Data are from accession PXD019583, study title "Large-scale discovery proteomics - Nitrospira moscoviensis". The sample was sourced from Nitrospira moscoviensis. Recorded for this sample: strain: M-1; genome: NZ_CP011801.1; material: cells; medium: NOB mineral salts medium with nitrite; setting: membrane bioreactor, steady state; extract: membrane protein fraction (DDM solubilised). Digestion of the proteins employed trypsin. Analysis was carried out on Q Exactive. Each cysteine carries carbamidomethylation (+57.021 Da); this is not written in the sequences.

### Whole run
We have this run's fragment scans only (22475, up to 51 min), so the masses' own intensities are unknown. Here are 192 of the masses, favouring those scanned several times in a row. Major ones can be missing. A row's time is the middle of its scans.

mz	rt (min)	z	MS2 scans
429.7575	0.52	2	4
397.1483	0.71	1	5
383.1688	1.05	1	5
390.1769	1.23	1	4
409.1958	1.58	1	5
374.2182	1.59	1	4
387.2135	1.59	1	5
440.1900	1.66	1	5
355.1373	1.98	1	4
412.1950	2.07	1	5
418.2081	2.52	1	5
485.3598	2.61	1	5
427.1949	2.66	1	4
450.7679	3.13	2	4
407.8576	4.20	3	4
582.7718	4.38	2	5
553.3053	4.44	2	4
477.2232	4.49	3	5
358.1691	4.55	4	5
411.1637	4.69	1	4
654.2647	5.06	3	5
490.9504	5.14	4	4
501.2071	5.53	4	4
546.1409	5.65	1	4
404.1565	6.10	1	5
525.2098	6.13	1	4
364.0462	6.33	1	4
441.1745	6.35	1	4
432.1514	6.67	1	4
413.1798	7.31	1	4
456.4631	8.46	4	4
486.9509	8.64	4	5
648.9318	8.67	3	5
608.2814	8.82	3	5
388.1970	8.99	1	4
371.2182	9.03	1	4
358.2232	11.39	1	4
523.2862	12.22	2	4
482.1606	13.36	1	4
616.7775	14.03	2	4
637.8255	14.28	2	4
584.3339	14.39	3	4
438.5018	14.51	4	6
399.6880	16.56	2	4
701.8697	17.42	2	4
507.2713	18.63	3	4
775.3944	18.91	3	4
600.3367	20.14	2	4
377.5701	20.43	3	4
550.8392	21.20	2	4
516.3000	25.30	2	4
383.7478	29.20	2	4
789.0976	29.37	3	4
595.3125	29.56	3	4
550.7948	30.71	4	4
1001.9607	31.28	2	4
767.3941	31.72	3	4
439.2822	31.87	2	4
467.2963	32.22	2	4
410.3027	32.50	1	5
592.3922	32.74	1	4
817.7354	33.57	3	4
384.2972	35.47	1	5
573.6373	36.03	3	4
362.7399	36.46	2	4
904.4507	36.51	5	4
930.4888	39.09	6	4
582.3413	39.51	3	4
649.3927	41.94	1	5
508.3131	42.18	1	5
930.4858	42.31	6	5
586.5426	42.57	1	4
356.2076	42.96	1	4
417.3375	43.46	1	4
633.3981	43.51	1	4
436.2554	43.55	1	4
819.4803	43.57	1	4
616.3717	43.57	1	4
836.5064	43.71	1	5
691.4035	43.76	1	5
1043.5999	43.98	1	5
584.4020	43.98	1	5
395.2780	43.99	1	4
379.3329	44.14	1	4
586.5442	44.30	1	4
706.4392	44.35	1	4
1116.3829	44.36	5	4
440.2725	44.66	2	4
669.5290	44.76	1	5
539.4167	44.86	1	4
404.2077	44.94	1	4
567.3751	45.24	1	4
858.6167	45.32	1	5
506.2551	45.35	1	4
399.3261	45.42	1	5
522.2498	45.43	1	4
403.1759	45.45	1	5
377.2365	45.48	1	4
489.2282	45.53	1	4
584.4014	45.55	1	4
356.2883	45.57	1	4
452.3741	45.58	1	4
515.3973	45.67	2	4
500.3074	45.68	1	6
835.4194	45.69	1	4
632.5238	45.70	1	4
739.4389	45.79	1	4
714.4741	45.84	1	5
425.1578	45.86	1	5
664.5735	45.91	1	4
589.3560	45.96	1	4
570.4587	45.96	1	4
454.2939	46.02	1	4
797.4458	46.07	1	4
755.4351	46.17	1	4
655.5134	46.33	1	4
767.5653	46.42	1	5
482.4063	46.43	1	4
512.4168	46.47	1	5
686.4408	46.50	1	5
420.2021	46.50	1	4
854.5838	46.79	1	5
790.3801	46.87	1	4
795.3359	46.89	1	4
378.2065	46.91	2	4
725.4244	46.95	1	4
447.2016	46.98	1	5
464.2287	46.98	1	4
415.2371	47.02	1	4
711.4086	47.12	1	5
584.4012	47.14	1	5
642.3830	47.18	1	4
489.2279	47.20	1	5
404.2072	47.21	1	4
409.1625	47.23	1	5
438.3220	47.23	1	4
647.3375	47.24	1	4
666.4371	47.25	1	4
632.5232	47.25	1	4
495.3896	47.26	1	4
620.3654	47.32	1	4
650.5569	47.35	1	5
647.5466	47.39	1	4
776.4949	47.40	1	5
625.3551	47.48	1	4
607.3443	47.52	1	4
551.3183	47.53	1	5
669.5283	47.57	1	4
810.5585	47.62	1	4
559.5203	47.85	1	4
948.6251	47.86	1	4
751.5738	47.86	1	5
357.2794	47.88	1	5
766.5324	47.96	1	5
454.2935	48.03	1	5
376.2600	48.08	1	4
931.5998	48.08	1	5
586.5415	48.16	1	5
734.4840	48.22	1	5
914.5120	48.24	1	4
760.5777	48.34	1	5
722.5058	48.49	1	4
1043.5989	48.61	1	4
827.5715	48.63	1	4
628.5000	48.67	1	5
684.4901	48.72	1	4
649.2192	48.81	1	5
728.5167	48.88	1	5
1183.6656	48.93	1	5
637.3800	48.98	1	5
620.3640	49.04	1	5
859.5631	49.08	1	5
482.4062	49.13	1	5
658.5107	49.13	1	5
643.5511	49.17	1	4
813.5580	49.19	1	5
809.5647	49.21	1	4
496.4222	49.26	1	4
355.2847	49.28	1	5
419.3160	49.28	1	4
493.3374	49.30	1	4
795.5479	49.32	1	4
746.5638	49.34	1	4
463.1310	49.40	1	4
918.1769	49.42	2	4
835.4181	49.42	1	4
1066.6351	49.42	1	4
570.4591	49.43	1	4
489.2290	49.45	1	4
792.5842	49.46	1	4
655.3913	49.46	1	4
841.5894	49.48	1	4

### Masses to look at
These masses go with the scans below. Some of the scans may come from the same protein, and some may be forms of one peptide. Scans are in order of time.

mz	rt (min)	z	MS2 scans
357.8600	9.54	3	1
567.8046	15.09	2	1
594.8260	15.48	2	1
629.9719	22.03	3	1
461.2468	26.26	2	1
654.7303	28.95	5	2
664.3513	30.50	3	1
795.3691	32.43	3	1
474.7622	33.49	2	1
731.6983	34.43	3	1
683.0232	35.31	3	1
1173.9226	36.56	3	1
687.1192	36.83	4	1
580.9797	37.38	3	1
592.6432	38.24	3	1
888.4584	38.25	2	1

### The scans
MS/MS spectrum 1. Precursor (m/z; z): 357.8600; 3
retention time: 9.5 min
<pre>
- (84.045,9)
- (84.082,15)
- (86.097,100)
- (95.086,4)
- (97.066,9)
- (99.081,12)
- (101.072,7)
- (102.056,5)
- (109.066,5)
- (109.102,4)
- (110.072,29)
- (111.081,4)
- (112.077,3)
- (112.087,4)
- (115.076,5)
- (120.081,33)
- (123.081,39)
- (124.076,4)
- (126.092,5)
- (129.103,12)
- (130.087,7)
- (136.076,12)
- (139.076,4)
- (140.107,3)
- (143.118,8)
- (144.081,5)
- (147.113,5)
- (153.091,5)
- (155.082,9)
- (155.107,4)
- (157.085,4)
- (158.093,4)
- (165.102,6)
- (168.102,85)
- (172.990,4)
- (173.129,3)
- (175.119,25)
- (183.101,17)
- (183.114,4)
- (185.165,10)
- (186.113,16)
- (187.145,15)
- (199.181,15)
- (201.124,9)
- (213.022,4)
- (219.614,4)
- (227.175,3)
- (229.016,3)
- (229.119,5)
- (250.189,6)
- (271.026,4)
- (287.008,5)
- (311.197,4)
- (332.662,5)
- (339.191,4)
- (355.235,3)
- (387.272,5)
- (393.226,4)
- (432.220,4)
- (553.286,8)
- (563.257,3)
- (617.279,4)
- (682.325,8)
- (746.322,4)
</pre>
Leading candidate: LLVEAM(ox)SHR
Assignment confidence: 0.95
Source protein: Epimerase family protein YfcH (NITMOv2_0139, A0A0K2G6U5)
Peak annotations: imm(L/I) = 86.097 | imm(H) = 110.072 | y1 = 175.119 | a2 = 199.181 | imm(E-H2O) = 84.045 | y5-CH4SO = 553.286 | y6-CH4SO = 682.325 | imm(E) = 102.056 | y5 = 617.279 | y1-NH3 = 158.093 | imm(R-NH3) = 112.087 | y6 = 746.322 | b2 = 227.175

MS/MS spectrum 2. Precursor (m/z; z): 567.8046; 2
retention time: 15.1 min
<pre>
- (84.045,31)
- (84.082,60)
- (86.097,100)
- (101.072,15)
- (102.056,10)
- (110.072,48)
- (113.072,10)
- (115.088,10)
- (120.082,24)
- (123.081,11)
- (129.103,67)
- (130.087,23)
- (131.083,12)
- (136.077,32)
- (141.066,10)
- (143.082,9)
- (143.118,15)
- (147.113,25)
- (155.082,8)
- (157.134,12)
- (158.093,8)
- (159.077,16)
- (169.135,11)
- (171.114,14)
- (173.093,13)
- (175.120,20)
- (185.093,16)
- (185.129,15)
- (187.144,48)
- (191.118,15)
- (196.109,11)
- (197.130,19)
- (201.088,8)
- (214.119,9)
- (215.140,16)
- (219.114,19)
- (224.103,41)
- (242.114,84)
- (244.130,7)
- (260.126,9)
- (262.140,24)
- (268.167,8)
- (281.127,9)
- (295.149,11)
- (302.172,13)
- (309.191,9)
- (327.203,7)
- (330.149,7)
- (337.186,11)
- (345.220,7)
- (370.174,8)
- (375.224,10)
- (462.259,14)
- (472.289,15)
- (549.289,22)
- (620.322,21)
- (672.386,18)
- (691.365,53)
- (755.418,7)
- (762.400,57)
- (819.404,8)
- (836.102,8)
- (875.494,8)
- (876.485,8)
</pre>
Leading candidate: GTTLAAASSLDK
Assignment confidence: 0.99
Source protein: Large ribosomal subunit protein uL18 (rplR, A0A0K2G9N2)
Peak annotations: imm(L/I) = 86.097 | b3-H2O = 242.114 | y1-H2O = 129.103 | imm(K-NH3) = 84.082 | y8 = 762.400 | y7 = 691.365 | y1 = 147.113 | y2 = 262.140 | y1-NH3 = 130.087 | y5 = 549.289 | y6 = 620.322 | b2 = 159.077 | y4 = 462.259 | a2 = 131.083 | b2-H2O = 141.066 | y3 = 375.224 | internal-AAA = 214.119 | b3 = 260.126 | y9 = 875.494 | internal-LAAA = 327.203 | y2-H2O = 244.130

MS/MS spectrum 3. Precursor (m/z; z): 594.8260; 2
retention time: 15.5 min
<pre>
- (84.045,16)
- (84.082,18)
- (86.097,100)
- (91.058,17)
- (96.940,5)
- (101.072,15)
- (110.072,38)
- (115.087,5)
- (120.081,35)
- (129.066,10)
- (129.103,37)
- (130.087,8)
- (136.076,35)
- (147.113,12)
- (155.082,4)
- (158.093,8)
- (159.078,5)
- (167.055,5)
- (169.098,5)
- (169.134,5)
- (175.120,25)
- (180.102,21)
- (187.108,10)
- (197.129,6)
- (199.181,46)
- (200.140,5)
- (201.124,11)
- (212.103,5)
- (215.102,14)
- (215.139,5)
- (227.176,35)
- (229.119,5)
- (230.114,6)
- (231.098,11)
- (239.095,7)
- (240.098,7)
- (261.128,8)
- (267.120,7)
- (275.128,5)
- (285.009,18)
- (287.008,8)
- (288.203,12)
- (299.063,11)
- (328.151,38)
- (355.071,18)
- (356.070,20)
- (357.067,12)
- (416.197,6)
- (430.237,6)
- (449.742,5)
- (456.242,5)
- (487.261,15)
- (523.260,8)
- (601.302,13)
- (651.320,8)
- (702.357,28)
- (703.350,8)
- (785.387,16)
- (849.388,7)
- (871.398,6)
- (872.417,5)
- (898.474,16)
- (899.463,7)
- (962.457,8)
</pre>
Leading candidate: ILLM(ox)TNGPSAR
Assignment confidence: 0.99
Source protein: ABC transporter, ATP-binding protein NrtD (NITMOv2_1273, A0A0K2G9Q5)
Peak annotations: imm(L/I) = 86.097 | a2 = 199.181 | b2 = 227.176 | y7 = 702.357 | y1 = 175.120 | y9-CH4SO = 898.474 | y8-CH4SO = 785.387 | y5 = 487.261 | y6 = 601.302 | y1-NH3 = 158.093 | y9 = 962.457 | y8 = 849.388 | y4 = 430.237 | y8-H2O²⁺ = 416.197

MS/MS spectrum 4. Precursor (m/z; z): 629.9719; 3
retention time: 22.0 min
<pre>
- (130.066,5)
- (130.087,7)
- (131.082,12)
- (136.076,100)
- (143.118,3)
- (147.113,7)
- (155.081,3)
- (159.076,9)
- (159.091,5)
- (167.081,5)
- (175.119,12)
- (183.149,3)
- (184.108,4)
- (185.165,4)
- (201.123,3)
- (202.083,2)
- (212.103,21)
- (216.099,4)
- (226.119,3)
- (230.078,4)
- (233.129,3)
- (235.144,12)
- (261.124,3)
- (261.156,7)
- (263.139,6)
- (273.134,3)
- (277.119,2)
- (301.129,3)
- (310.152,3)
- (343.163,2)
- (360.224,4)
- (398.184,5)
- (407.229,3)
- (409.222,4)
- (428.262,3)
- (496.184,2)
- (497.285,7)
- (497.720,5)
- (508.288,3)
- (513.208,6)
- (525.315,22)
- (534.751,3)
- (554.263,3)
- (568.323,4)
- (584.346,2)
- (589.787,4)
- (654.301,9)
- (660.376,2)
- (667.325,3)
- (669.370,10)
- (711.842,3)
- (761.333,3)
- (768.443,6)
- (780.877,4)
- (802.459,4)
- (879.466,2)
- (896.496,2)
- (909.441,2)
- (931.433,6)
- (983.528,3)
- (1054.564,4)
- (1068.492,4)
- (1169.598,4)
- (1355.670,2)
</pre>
Leading candidate: SAYPNWDASQVTAHVNK
Assignment confidence: 0.99
Source protein: ABC transporter, ATP-binding protein NrtD (NITMOv2_1273, A0A0K2G9Q5)
Peak annotations: imm(Y) = 136.076 | internal-PN = 212.103 | y2²⁺ = 131.082 | y6 = 669.370 | b2 = 159.076 | y1 = 147.113 | y4 = 497.285 | y2 = 261.156 | y1-NH3 = 130.087 | internal-PNWD = 513.208 | y7 = 768.443 | imm(W) = 159.091 | internal-PNW = 398.184 | internal-VTAH = 409.222 | y3 = 360.224 | internal-SQ = 216.099 | y5 = 568.323 | y11 = 1169.598 | y10 = 1054.564 | internal-PN-CO = 184.108 | y9 = 983.528 | internal-NW-CO = 273.134 | internal-TAH = 310.152 | internal-YP = 261.124 | internal-NW = 301.129 | internal-VT = 201.123 | internal-YP-CO = 233.129 | y8-NH3 = 879.466 | y12 = 1355.670 | y8 = 896.496

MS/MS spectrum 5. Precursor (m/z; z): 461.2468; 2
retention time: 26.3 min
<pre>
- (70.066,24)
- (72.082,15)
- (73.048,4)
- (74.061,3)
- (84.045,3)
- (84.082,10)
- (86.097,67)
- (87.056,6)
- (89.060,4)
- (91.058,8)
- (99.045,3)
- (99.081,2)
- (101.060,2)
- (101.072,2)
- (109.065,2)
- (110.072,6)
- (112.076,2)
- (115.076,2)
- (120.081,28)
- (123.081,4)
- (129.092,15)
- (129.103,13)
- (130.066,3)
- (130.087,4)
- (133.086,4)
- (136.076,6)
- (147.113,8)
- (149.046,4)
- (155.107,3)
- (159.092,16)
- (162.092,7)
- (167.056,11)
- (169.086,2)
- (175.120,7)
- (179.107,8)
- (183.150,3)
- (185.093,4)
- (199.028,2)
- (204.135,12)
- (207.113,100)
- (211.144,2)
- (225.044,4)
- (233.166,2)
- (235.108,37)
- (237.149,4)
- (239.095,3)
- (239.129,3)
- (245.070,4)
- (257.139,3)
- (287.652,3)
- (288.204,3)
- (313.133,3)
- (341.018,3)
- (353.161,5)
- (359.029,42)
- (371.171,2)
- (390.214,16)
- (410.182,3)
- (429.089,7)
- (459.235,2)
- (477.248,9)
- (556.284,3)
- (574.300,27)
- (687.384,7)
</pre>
Leading candidate: SFLPSWGK
Assignment confidence: 0.99
Source protein: Uncharacterized protein (NITMOv2_0074, A0A0K2G6C3)
Peak annotations: a2 = 207.113 | imm(L/I) = 86.097 | b2 = 235.108 | imm(F) = 120.081 | y5 = 574.300 | imm(P) = 70.066 | imm(W) = 159.092 | y3 = 390.214 | y1-H2O = 129.103 | y2 = 204.135 | imm(K-NH3) = 84.082 | y4 = 477.248 | y1 = 147.113 | y6 = 687.384 | internal-PSW-H2O = 353.161 | internal-PS = 185.093 | y1-NH3 = 130.087 | y5-H2O = 556.284 | internal-LP-CO = 183.150 | y4²⁺ = 239.129 | y5²⁺ = 287.652 | internal-PSW = 371.171 | y4-H2O = 459.235 | internal-LP = 211.144

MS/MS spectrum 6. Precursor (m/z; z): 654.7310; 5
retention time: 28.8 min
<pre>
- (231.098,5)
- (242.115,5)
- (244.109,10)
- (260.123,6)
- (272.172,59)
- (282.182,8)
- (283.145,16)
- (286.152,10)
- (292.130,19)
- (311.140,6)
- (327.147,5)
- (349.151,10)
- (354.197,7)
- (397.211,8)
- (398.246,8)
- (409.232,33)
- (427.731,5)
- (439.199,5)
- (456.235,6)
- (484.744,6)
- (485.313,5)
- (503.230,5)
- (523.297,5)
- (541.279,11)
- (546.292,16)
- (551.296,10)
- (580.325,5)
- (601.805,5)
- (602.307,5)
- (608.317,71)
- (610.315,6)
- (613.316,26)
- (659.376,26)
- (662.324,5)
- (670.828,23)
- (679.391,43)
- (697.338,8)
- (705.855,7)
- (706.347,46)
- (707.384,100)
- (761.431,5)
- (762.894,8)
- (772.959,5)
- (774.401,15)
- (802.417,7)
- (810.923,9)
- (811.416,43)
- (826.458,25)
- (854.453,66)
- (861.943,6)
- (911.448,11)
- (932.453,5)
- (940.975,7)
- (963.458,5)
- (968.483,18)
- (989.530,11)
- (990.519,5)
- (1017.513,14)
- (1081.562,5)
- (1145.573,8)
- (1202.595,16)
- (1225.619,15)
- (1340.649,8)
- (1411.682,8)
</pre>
Leading candidate: none found

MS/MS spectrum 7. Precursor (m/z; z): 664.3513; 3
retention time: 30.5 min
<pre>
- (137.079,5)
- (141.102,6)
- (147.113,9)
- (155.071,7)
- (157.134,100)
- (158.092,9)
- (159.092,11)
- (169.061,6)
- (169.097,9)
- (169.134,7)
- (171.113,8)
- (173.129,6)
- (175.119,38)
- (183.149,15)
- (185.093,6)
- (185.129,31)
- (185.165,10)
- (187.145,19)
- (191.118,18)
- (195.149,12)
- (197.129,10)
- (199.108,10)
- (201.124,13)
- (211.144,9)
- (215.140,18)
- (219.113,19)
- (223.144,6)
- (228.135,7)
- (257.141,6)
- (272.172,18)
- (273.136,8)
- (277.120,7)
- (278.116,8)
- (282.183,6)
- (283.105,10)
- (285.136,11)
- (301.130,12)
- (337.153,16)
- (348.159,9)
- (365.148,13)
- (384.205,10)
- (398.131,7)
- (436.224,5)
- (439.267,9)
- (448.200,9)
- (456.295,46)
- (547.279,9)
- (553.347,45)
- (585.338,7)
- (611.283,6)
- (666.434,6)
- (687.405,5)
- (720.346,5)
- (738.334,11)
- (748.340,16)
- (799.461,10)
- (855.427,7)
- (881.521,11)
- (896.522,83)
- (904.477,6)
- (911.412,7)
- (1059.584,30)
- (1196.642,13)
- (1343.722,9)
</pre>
Leading candidate: ALSGGYVFHYPTLEPALR
Assignment confidence: 0.99
Source protein: Epimerase family protein YfcH (NITMOv2_0139, A0A0K2G6U5)
Peak annotations: a2 = 157.134 | y8 = 896.522 | y4 = 456.295 | y1 = 175.119 | b2 = 185.129 | y9 = 1059.584 | internal-TL-CO = 187.145 | internal-TL = 215.140 | y10 = 1196.642 | internal-LS = 201.124 | internal-SGGY = 365.148 | internal-HY = 301.130 | internal-FH = 285.136 | internal-PT = 199.108 | internal-TL-H2O = 197.129 | internal-VFH = 384.205 | y7 = 799.461 | y4-NH3 = 439.267 | internal-FHY = 448.200 | internal-PA = 169.097 | y11 = 1343.722 | y1-NH3 = 158.092 | internal-PT-CO = 171.113 | internal-HY-CO = 273.136 | internal-GGY = 278.116 | y5 = 585.338 | internal-PA-CO = 141.102 | internal-LS-CO = 173.129 | internal-FH-CO = 257.141 | internal-PAL = 282.183

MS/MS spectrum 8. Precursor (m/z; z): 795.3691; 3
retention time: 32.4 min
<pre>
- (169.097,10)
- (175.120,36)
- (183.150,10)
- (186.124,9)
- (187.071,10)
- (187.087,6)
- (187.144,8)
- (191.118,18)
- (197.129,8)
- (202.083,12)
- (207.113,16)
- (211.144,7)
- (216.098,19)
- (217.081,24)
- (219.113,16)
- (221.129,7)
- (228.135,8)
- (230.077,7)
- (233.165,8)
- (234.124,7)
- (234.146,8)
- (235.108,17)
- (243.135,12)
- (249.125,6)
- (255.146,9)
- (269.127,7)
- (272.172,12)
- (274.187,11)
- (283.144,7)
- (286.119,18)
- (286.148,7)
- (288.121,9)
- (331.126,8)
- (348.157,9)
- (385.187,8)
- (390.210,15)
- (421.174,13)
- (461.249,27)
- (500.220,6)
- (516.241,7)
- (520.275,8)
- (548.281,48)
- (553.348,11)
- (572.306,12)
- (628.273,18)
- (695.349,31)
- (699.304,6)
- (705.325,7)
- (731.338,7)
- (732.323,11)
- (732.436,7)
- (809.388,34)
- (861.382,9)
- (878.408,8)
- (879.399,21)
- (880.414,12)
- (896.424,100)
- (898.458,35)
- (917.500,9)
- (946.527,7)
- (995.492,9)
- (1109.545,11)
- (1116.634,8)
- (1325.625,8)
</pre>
Leading candidate: FSGELNTFYTDNVSNFSASQR
Assignment confidence: 0.99
Source protein: Uncharacterized protein (NITMOv2_0074, A0A0K2G6C3)
Peak annotations: b8 = 896.424 | y5 = 548.281 | y1 = 175.120 | y7 = 809.388 | y6 = 695.349 | y4 = 461.249 | internal-TD = 217.081 | b8-NH3 = 879.399 | internal-NT = 216.098 | b2 = 235.108 | a2 = 207.113 | y3 = 390.210 | b4 = 421.174 | internal-EL = 243.135 | internal-SN = 202.083 | b7-NH3 = 732.323 | y10 = 1109.545 | internal-GE = 187.071 | y9 = 995.492 | b8-H2O = 878.408 | internal-TDN = 331.126 | internal-LN = 228.135 | y12 = 1325.625 | internal-DN = 230.077 | b5-H2O = 516.241 | internal-TF-CO = 221.129 | b7-H2O = 731.338 | y2-NH3 = 286.148 | internal-TF = 249.125

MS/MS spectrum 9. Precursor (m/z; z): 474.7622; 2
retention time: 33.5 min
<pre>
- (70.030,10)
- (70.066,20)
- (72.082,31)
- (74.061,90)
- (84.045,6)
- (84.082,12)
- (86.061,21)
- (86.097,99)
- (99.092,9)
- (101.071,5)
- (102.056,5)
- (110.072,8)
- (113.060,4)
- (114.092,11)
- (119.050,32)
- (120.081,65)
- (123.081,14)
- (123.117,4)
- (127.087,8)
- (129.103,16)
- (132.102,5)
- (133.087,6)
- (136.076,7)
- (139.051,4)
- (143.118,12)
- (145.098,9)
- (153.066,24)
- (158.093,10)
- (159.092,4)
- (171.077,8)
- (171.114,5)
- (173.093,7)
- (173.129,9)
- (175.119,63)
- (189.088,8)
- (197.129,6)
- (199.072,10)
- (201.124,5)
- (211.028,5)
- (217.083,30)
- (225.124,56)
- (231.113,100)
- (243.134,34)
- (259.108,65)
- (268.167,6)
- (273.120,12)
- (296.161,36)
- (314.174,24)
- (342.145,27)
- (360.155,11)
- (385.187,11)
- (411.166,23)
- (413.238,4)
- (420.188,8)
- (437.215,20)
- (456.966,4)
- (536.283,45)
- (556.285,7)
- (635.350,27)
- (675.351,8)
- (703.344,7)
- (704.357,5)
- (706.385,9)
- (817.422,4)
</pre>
Leading candidate: (fo)-ITAVVFDR
Assignment confidence: 0.85
Source protein: Large ribosomal subunit protein uL18 (rplR, A0A0K2G9N2)
Peak annotations: imm(L/I) = 86.097 | imm(T) = 74.061 | imm(F) = 120.081 | y1 = 175.119 | b2-H2O = 225.124 | y4 = 536.283 | b3-H2O = 296.161 | b2 = 243.134 | imm(V) = 72.082 | y5 = 635.350 | b3 = 314.174 | y3 = 437.215 | internal-AV-CO = 143.118 | y2-NH3 = 273.120 | a1 = 114.092 | y1-NH3 = 158.093 | y6 = 706.385 | internal-TA-CO = 145.098 | y3-NH3 = 420.188 | internal-TA = 173.093 | internal-AV = 171.114 | b4 = 413.238

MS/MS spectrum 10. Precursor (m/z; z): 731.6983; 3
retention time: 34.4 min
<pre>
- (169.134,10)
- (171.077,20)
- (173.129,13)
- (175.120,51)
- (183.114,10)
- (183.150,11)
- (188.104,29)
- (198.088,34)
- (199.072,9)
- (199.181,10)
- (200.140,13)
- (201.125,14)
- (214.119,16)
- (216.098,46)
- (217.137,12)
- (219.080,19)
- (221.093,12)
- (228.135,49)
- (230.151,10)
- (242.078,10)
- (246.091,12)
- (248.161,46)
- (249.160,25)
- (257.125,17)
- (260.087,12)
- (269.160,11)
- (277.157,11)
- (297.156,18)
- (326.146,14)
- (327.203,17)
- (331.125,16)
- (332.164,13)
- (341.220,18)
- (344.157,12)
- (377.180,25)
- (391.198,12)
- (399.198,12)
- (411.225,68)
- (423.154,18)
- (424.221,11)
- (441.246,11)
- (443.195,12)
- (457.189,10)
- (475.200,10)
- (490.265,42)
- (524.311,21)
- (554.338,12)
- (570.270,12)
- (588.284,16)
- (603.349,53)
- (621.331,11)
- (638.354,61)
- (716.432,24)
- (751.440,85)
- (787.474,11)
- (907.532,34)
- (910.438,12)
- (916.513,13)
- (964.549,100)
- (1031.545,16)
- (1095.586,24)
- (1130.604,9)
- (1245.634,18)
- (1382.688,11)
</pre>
Leading candidate: NTVFM(ox)VTHDVDEAILLSDR with an M+2 precursor
Assignment confidence: 0.99
Source protein: ABC transporter, ATP-binding protein NrtD (NITMOv2_1273, A0A0K2G9Q5)
Peak annotations: y5 = 603.349 | y1 = 175.120 | b2 = 216.098 | y4 = 490.265 | b2-H2O = 198.088 | a2 = 188.104 | y3 = 377.180 | y6 = 716.432 | y11 = 1245.634 | b3-H2O = 297.156 | y9 = 1031.545 | y8 = 916.513 | y7 = 787.474 | y12 = 1382.688 | b2-NH3 = 199.072 | y10 = 1130.604

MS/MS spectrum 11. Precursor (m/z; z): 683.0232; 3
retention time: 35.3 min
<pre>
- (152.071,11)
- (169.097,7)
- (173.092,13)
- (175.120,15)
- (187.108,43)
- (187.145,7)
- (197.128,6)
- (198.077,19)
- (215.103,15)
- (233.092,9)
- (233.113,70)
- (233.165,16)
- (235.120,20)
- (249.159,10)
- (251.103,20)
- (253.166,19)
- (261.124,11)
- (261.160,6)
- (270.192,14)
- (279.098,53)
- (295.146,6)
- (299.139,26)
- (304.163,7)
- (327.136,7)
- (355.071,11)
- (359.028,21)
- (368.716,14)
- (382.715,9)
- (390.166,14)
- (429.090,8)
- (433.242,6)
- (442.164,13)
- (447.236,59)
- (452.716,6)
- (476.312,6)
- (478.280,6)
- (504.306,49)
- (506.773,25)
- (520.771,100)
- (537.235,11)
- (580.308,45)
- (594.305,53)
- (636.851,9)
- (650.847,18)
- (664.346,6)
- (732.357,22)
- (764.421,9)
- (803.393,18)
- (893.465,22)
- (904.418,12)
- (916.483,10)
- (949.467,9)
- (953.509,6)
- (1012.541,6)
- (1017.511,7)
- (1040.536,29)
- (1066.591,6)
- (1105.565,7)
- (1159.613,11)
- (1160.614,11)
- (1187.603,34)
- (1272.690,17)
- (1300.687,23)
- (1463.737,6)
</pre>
Leading candidate: SM(ox)REIAEAILLAGEIEER with an M+1 precursor
Assignment confidence: 0.85
Source protein: ANTAR domain-containing protein (NITMOv2_1249, A0A0K2GAP7)
Peak annotations: y9-NH3²⁺ = 506.773 | y6 = 732.357 | y7 = 803.393 | y1 = 175.120 | b8 = 904.418 | y8 = 916.483 | b9 = 1017.511 | y2 = 304.163 | b8²⁺ = 452.716 | b9-CH4SO = 953.509 | y9-NH3 = 1012.541 | b10-CH4SO = 1066.591

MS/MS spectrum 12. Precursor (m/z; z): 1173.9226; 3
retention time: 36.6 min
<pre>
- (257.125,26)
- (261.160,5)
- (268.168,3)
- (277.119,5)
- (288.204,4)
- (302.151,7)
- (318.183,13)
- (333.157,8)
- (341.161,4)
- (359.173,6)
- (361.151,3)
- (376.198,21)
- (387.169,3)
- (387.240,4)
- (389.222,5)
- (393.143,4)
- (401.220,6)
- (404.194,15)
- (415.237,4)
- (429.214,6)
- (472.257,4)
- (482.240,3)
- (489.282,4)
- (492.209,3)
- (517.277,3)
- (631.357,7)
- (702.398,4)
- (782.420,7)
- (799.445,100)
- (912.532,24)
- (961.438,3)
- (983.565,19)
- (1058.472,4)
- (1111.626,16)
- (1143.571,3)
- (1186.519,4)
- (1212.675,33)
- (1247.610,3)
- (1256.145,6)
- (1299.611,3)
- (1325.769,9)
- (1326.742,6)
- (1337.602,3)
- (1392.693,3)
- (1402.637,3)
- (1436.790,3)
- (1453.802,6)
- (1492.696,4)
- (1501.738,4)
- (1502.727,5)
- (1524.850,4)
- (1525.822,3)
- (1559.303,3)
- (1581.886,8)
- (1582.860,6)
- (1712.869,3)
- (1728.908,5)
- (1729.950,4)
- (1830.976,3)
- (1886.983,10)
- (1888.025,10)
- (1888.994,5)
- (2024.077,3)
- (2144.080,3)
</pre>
Leading candidate: AQGFIFENTPEFNHGTFGAQITQALPANTQLR with an M+1 precursor
Assignment confidence: 0.95
Source protein: Uncharacterized protein (NITMOv2_0074, A0A0K2G6C3)
Peak annotations: y7 = 799.445 | y11 = 1212.675 | b3 = 257.125 | y8 = 912.532 | a4 = 376.198 | y9 = 983.565 | y10 = 1111.626 | b4 = 404.194 | internal-GFI = 318.183 | y12 = 1325.769 | y15 = 1581.886 | internal-QGF = 333.157 | y7-NH3 = 782.420 | y5 = 631.357 | y23²⁺ = 1256.145 | y13 = 1453.802 | internal-FI = 261.160 | internal-FE = 277.119 | a5 = 489.282 | b28²⁺ = 1501.738 | y6 = 702.398 | y14 = 1524.850 | y2 = 288.204 | b5 = 517.277 | y23-NH3²⁺ = 1247.610 | b4-NH3 = 387.169 | y19 = 2024.077 | y13-NH3 = 1436.790 | internal-FENT = 492.209

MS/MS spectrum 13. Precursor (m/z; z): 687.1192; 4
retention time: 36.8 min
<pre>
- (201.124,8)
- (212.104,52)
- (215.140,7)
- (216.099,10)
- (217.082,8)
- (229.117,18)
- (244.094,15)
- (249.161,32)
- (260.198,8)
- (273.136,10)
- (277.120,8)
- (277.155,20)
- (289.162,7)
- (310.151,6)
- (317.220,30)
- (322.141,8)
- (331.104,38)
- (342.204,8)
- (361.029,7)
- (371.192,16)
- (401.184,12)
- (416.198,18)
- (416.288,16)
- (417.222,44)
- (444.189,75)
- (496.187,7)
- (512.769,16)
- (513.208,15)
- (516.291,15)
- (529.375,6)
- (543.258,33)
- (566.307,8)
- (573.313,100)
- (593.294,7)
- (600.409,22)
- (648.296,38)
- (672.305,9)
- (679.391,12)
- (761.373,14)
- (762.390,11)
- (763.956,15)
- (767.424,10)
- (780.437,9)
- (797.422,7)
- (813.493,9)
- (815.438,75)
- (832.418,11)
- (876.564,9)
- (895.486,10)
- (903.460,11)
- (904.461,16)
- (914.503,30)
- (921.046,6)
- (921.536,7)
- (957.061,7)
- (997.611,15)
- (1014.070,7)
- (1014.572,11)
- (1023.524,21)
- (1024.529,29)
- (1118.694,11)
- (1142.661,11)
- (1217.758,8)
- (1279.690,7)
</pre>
Leading candidate: SAYPNWDASQVTAHVNKYIALVGLK
Assignment confidence: 0.90
Source protein: ABC transporter, ATP-binding protein NrtD (NITMOv2_1273, A0A0K2G9Q5)
Peak annotations: y3 = 317.220 | y6 = 600.409 | y4 = 416.288 | y14²⁺ = 763.956 | b4-H2O = 401.184 | y10 = 1118.694 | y19²⁺ 13C = 1014.572 | y15²⁺ = 813.493 | y8 = 876.564 | y2 = 260.198 | b3 = 322.141 | y11 = 1217.758 | y19²⁺ = 1014.070 | y17²⁺ = 921.046 | y5 = 529.375

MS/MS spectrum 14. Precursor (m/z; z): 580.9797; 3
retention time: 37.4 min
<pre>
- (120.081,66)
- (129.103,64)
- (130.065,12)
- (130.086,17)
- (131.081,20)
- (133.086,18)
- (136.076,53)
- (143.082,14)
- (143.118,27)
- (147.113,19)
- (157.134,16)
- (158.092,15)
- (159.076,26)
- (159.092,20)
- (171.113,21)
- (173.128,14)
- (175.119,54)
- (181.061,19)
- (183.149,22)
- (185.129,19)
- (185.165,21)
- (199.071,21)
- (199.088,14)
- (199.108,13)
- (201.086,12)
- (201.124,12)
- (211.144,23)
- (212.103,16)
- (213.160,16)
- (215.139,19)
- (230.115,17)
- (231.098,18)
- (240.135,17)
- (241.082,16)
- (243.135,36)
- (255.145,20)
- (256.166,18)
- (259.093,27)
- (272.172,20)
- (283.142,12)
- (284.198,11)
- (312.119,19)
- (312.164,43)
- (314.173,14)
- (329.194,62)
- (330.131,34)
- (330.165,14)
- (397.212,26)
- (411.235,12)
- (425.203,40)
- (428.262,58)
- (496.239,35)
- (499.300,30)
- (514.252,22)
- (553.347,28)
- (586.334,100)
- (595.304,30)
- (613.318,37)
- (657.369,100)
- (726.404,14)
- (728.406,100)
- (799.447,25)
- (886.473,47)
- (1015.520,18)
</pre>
Leading candidate: EEALAVLESAAASAVGPR
Assignment confidence: 0.99
Source protein: Multidrug efflux system protein (NITMOv2_0022, A0A0K2G680)
Peak annotations: y6 = 586.334 | y8 = 728.406 | y7 = 657.369 | y3 = 329.194 | y4 = 428.262 | y1 = 175.119 | y10 = 886.473 | y3-NH3 = 312.164 | b4-H2O = 425.203 | b6 = 613.318 | internal-LE = 243.135 | b5-H2O = 496.239 | b3 = 330.131 | y5 = 499.300 | b6-H2O = 595.304 | internal-AV-CO = 143.118 | b2 = 259.093 | internal-SA = 159.076 | y9 = 799.447 | b5 = 514.252 | internal-AV = 171.113 | internal-VL-CO = 185.165 | y2-NH3 = 255.145 | y2 = 272.172 | internal-SA-CO = 131.081 | internal-AL = 185.129 | b3-H2O = 312.119 | internal-LE-CO = 215.139 | y11 = 1015.520 | internal-ALA = 256.166 | a2 = 231.098 | internal-SAA = 230.115 | internal-VL = 213.160 | internal-SAA-H2O = 212.103 | internal-AL-CO = 157.134 | b2-H2O = 241.082 | y1-NH3 = 158.092 | internal-AA = 143.082 | b7 = 726.404 | internal-LES = 330.165 | internal-EAL = 314.173 | y4-NH3 = 411.235 | internal-EA = 201.086 | internal-LAV = 284.198

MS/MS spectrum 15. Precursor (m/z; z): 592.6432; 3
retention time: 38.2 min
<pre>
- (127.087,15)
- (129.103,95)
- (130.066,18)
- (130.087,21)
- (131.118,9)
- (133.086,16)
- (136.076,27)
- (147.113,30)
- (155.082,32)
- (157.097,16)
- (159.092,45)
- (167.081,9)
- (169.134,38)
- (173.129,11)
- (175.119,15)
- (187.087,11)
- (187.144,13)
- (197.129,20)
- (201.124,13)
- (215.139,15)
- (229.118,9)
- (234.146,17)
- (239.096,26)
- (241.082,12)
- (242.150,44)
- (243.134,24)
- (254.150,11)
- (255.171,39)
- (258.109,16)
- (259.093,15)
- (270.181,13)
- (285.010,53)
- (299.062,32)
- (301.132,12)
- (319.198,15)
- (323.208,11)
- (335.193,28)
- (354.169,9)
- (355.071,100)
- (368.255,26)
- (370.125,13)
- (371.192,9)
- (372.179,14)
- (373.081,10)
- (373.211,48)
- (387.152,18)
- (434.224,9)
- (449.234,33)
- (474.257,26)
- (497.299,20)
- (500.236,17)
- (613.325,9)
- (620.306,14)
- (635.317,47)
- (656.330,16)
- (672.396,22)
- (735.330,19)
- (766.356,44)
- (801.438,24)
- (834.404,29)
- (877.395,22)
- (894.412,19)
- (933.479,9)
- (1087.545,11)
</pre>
Leading candidate: GVIQEELIQMWNTSK
Assignment confidence: 0.90
Source protein: ABC transporter, ATP-binding protein NrtD (NITMOv2_1273, A0A0K2G9Q5)
Peak annotations: a2 = 129.103 | y5 = 635.317 | y3-H2O²⁺ = 159.092 | y6 = 766.356 | y4 = 449.234 | y1 = 147.113 | y3 = 335.193 | y7-NH3 = 877.395 | y1-NH3 = 130.087 | y7 = 894.412 | internal-QEE = 387.152 | internal-IQEE = 500.236 | y2 = 234.146 | b6 = 656.330 | b2 = 157.097 | internal-EEL = 372.179 | b3 = 270.181 | internal-IQE = 371.192 | internal-EEL-H2O = 354.169

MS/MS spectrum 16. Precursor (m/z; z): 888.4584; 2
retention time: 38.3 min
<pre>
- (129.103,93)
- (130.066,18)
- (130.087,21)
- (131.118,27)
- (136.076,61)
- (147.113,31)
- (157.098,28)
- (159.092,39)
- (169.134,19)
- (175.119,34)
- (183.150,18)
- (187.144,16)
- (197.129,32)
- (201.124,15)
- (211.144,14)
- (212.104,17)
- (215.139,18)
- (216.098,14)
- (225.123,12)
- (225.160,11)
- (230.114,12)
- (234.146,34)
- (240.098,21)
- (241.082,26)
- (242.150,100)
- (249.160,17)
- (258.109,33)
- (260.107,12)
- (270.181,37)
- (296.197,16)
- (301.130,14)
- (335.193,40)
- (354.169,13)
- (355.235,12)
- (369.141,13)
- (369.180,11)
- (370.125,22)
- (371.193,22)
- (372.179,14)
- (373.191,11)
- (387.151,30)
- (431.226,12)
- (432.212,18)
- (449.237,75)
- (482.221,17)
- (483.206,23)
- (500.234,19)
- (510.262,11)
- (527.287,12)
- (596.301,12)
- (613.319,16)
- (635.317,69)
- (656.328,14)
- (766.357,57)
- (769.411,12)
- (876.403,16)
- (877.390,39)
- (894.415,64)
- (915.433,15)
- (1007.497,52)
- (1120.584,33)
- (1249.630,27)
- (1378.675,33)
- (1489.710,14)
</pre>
The same neutral mass as scan 15, in a different charge state and at about the same time. Recurring here: scan 15's b6, y1, y2, y3, y4, y5, y6 and y7.
Leading candidate: GVIQEELIQMWNTSK
Assignment confidence: 0.99
Source protein: ABC transporter, ATP-binding protein NrtD (NITMOv2_1273, A0A0K2G9Q5)
Peak annotations: internal-IQ = 242.150 | a2 = 129.103 | y4 = 449.237 | y5 = 635.317 | y7 = 894.415 | y6 = 766.357 | y8 = 1007.497 | y3 = 335.193 | y7-NH3 = 877.390 | imm(W) = 159.092 | b3 = 270.181 | y2 = 234.146 | y9 = 1120.584 | y11 = 1378.675 | internal-QE = 258.109 | y1 = 147.113 | internal-QEE = 387.151 | b2 = 157.098 | y10 = 1249.630 | internal-IQE = 371.193 | internal-QE-H2O = 240.098 | y1-NH3 = 130.087 | internal-IQEE = 500.234 | y4-NH3 = 432.212 | y7-H2O = 876.403 | internal-EEL = 372.179 | internal-WN = 301.130 | internal-NT = 216.098 | y12-NH3 = 1489.710 | b6 = 656.328 | internal-QEE-H2O = 369.141 | internal-EEL-H2O = 354.169 | internal-LIQ = 355.235 | internal-QE-CO = 230.114 | b7 = 769.411 | b5 = 527.287 | y4-H2O = 431.226 | internal-QM = 260.107 | b5-NH3 = 510.262 | internal-IQM = 373.191

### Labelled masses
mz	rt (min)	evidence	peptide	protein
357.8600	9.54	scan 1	LLVEAM(ox)SHR	Epimerase family protein YfcH (A0A0K2G6U5)
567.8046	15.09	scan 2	GTTLAAASSLDK	rplR
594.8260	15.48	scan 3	ILLM(ox)TNGPSAR	ABC transporter, ATP-binding protein NrtD (A0A0K2G9Q5)
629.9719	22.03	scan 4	SAYPNWDASQVTAHVNK	ABC transporter, ATP-binding protein NrtD (A0A0K2G9Q5)
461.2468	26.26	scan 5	SFLPSWGK	Uncharacterized protein (A0A0K2G6C3)
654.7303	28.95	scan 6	no label	-
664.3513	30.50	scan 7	ALSGGYVFHYPTLEPALR	Epimerase family protein YfcH (A0A0K2G6U5)
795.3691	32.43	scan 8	FSGELNTFYTDNVSNFSASQR	Uncharacterized protein (A0A0K2G6C3)
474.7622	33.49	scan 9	(fo)-ITAVVFDR	rplR
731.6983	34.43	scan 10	NTVFM(ox)VTHDVDEAILLSDR with an M+2 precursor	ABC transporter, ATP-binding protein NrtD (A0A0K2G9Q5)
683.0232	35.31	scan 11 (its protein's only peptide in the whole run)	SM(ox)REIAEAILLAGEIEER with an M+1 precursor	ANTAR domain-containing protein (A0A0K2GAP7) (rests on one peptide)
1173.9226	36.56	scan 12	AQGFIFENTPEFNHGTFGAQITQALPANTQLR with an M+1 precursor	Uncharacterized protein (A0A0K2G6C3)
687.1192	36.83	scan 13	SAYPNWDASQVTAHVNKYIALVGLK	ABC transporter, ATP-binding protein NrtD (A0A0K2G9Q5)
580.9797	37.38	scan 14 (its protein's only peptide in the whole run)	EEALAVLESAAASAVGPR	Multidrug efflux system protein (A0A0K2G680) (rests on one peptide)
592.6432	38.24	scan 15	GVIQEELIQMWNTSK	ABC transporter, ATP-binding protein NrtD (A0A0K2G9Q5)
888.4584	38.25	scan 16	GVIQEELIQMWNTSK	ABC transporter, ATP-binding protein NrtD (A0A0K2G9Q5)

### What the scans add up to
- Scans 1 and 7: 2 peptides of Epimerase family protein YfcH (NITMOv2_0139, A0A0K2G6U5). These scans cover residues 99-107 and 282-299 of its 309 residues.
- Scans 2 and 9: 2 peptides of Large ribosomal subunit protein uL18 (rplR, A0A0K2G9N2). These scans cover residues 49-60 and 91-98 of its 121 residues.
- Scans 3, 4, 10, 13, 15 and 16: 5 peptides of ABC transporter, ATP-binding protein NrtD (NITMOv2_1273, A0A0K2G9Q5). These scans cover residues 105-129 and 175-219 of its 280 residues.
- Scans 5, 8 and 12: 3 peptides of Uncharacterized protein (NITMOv2_0074, A0A0K2G6C3). These scans cover residues 37-57, 89-96 and 103-134 of its 340 residues.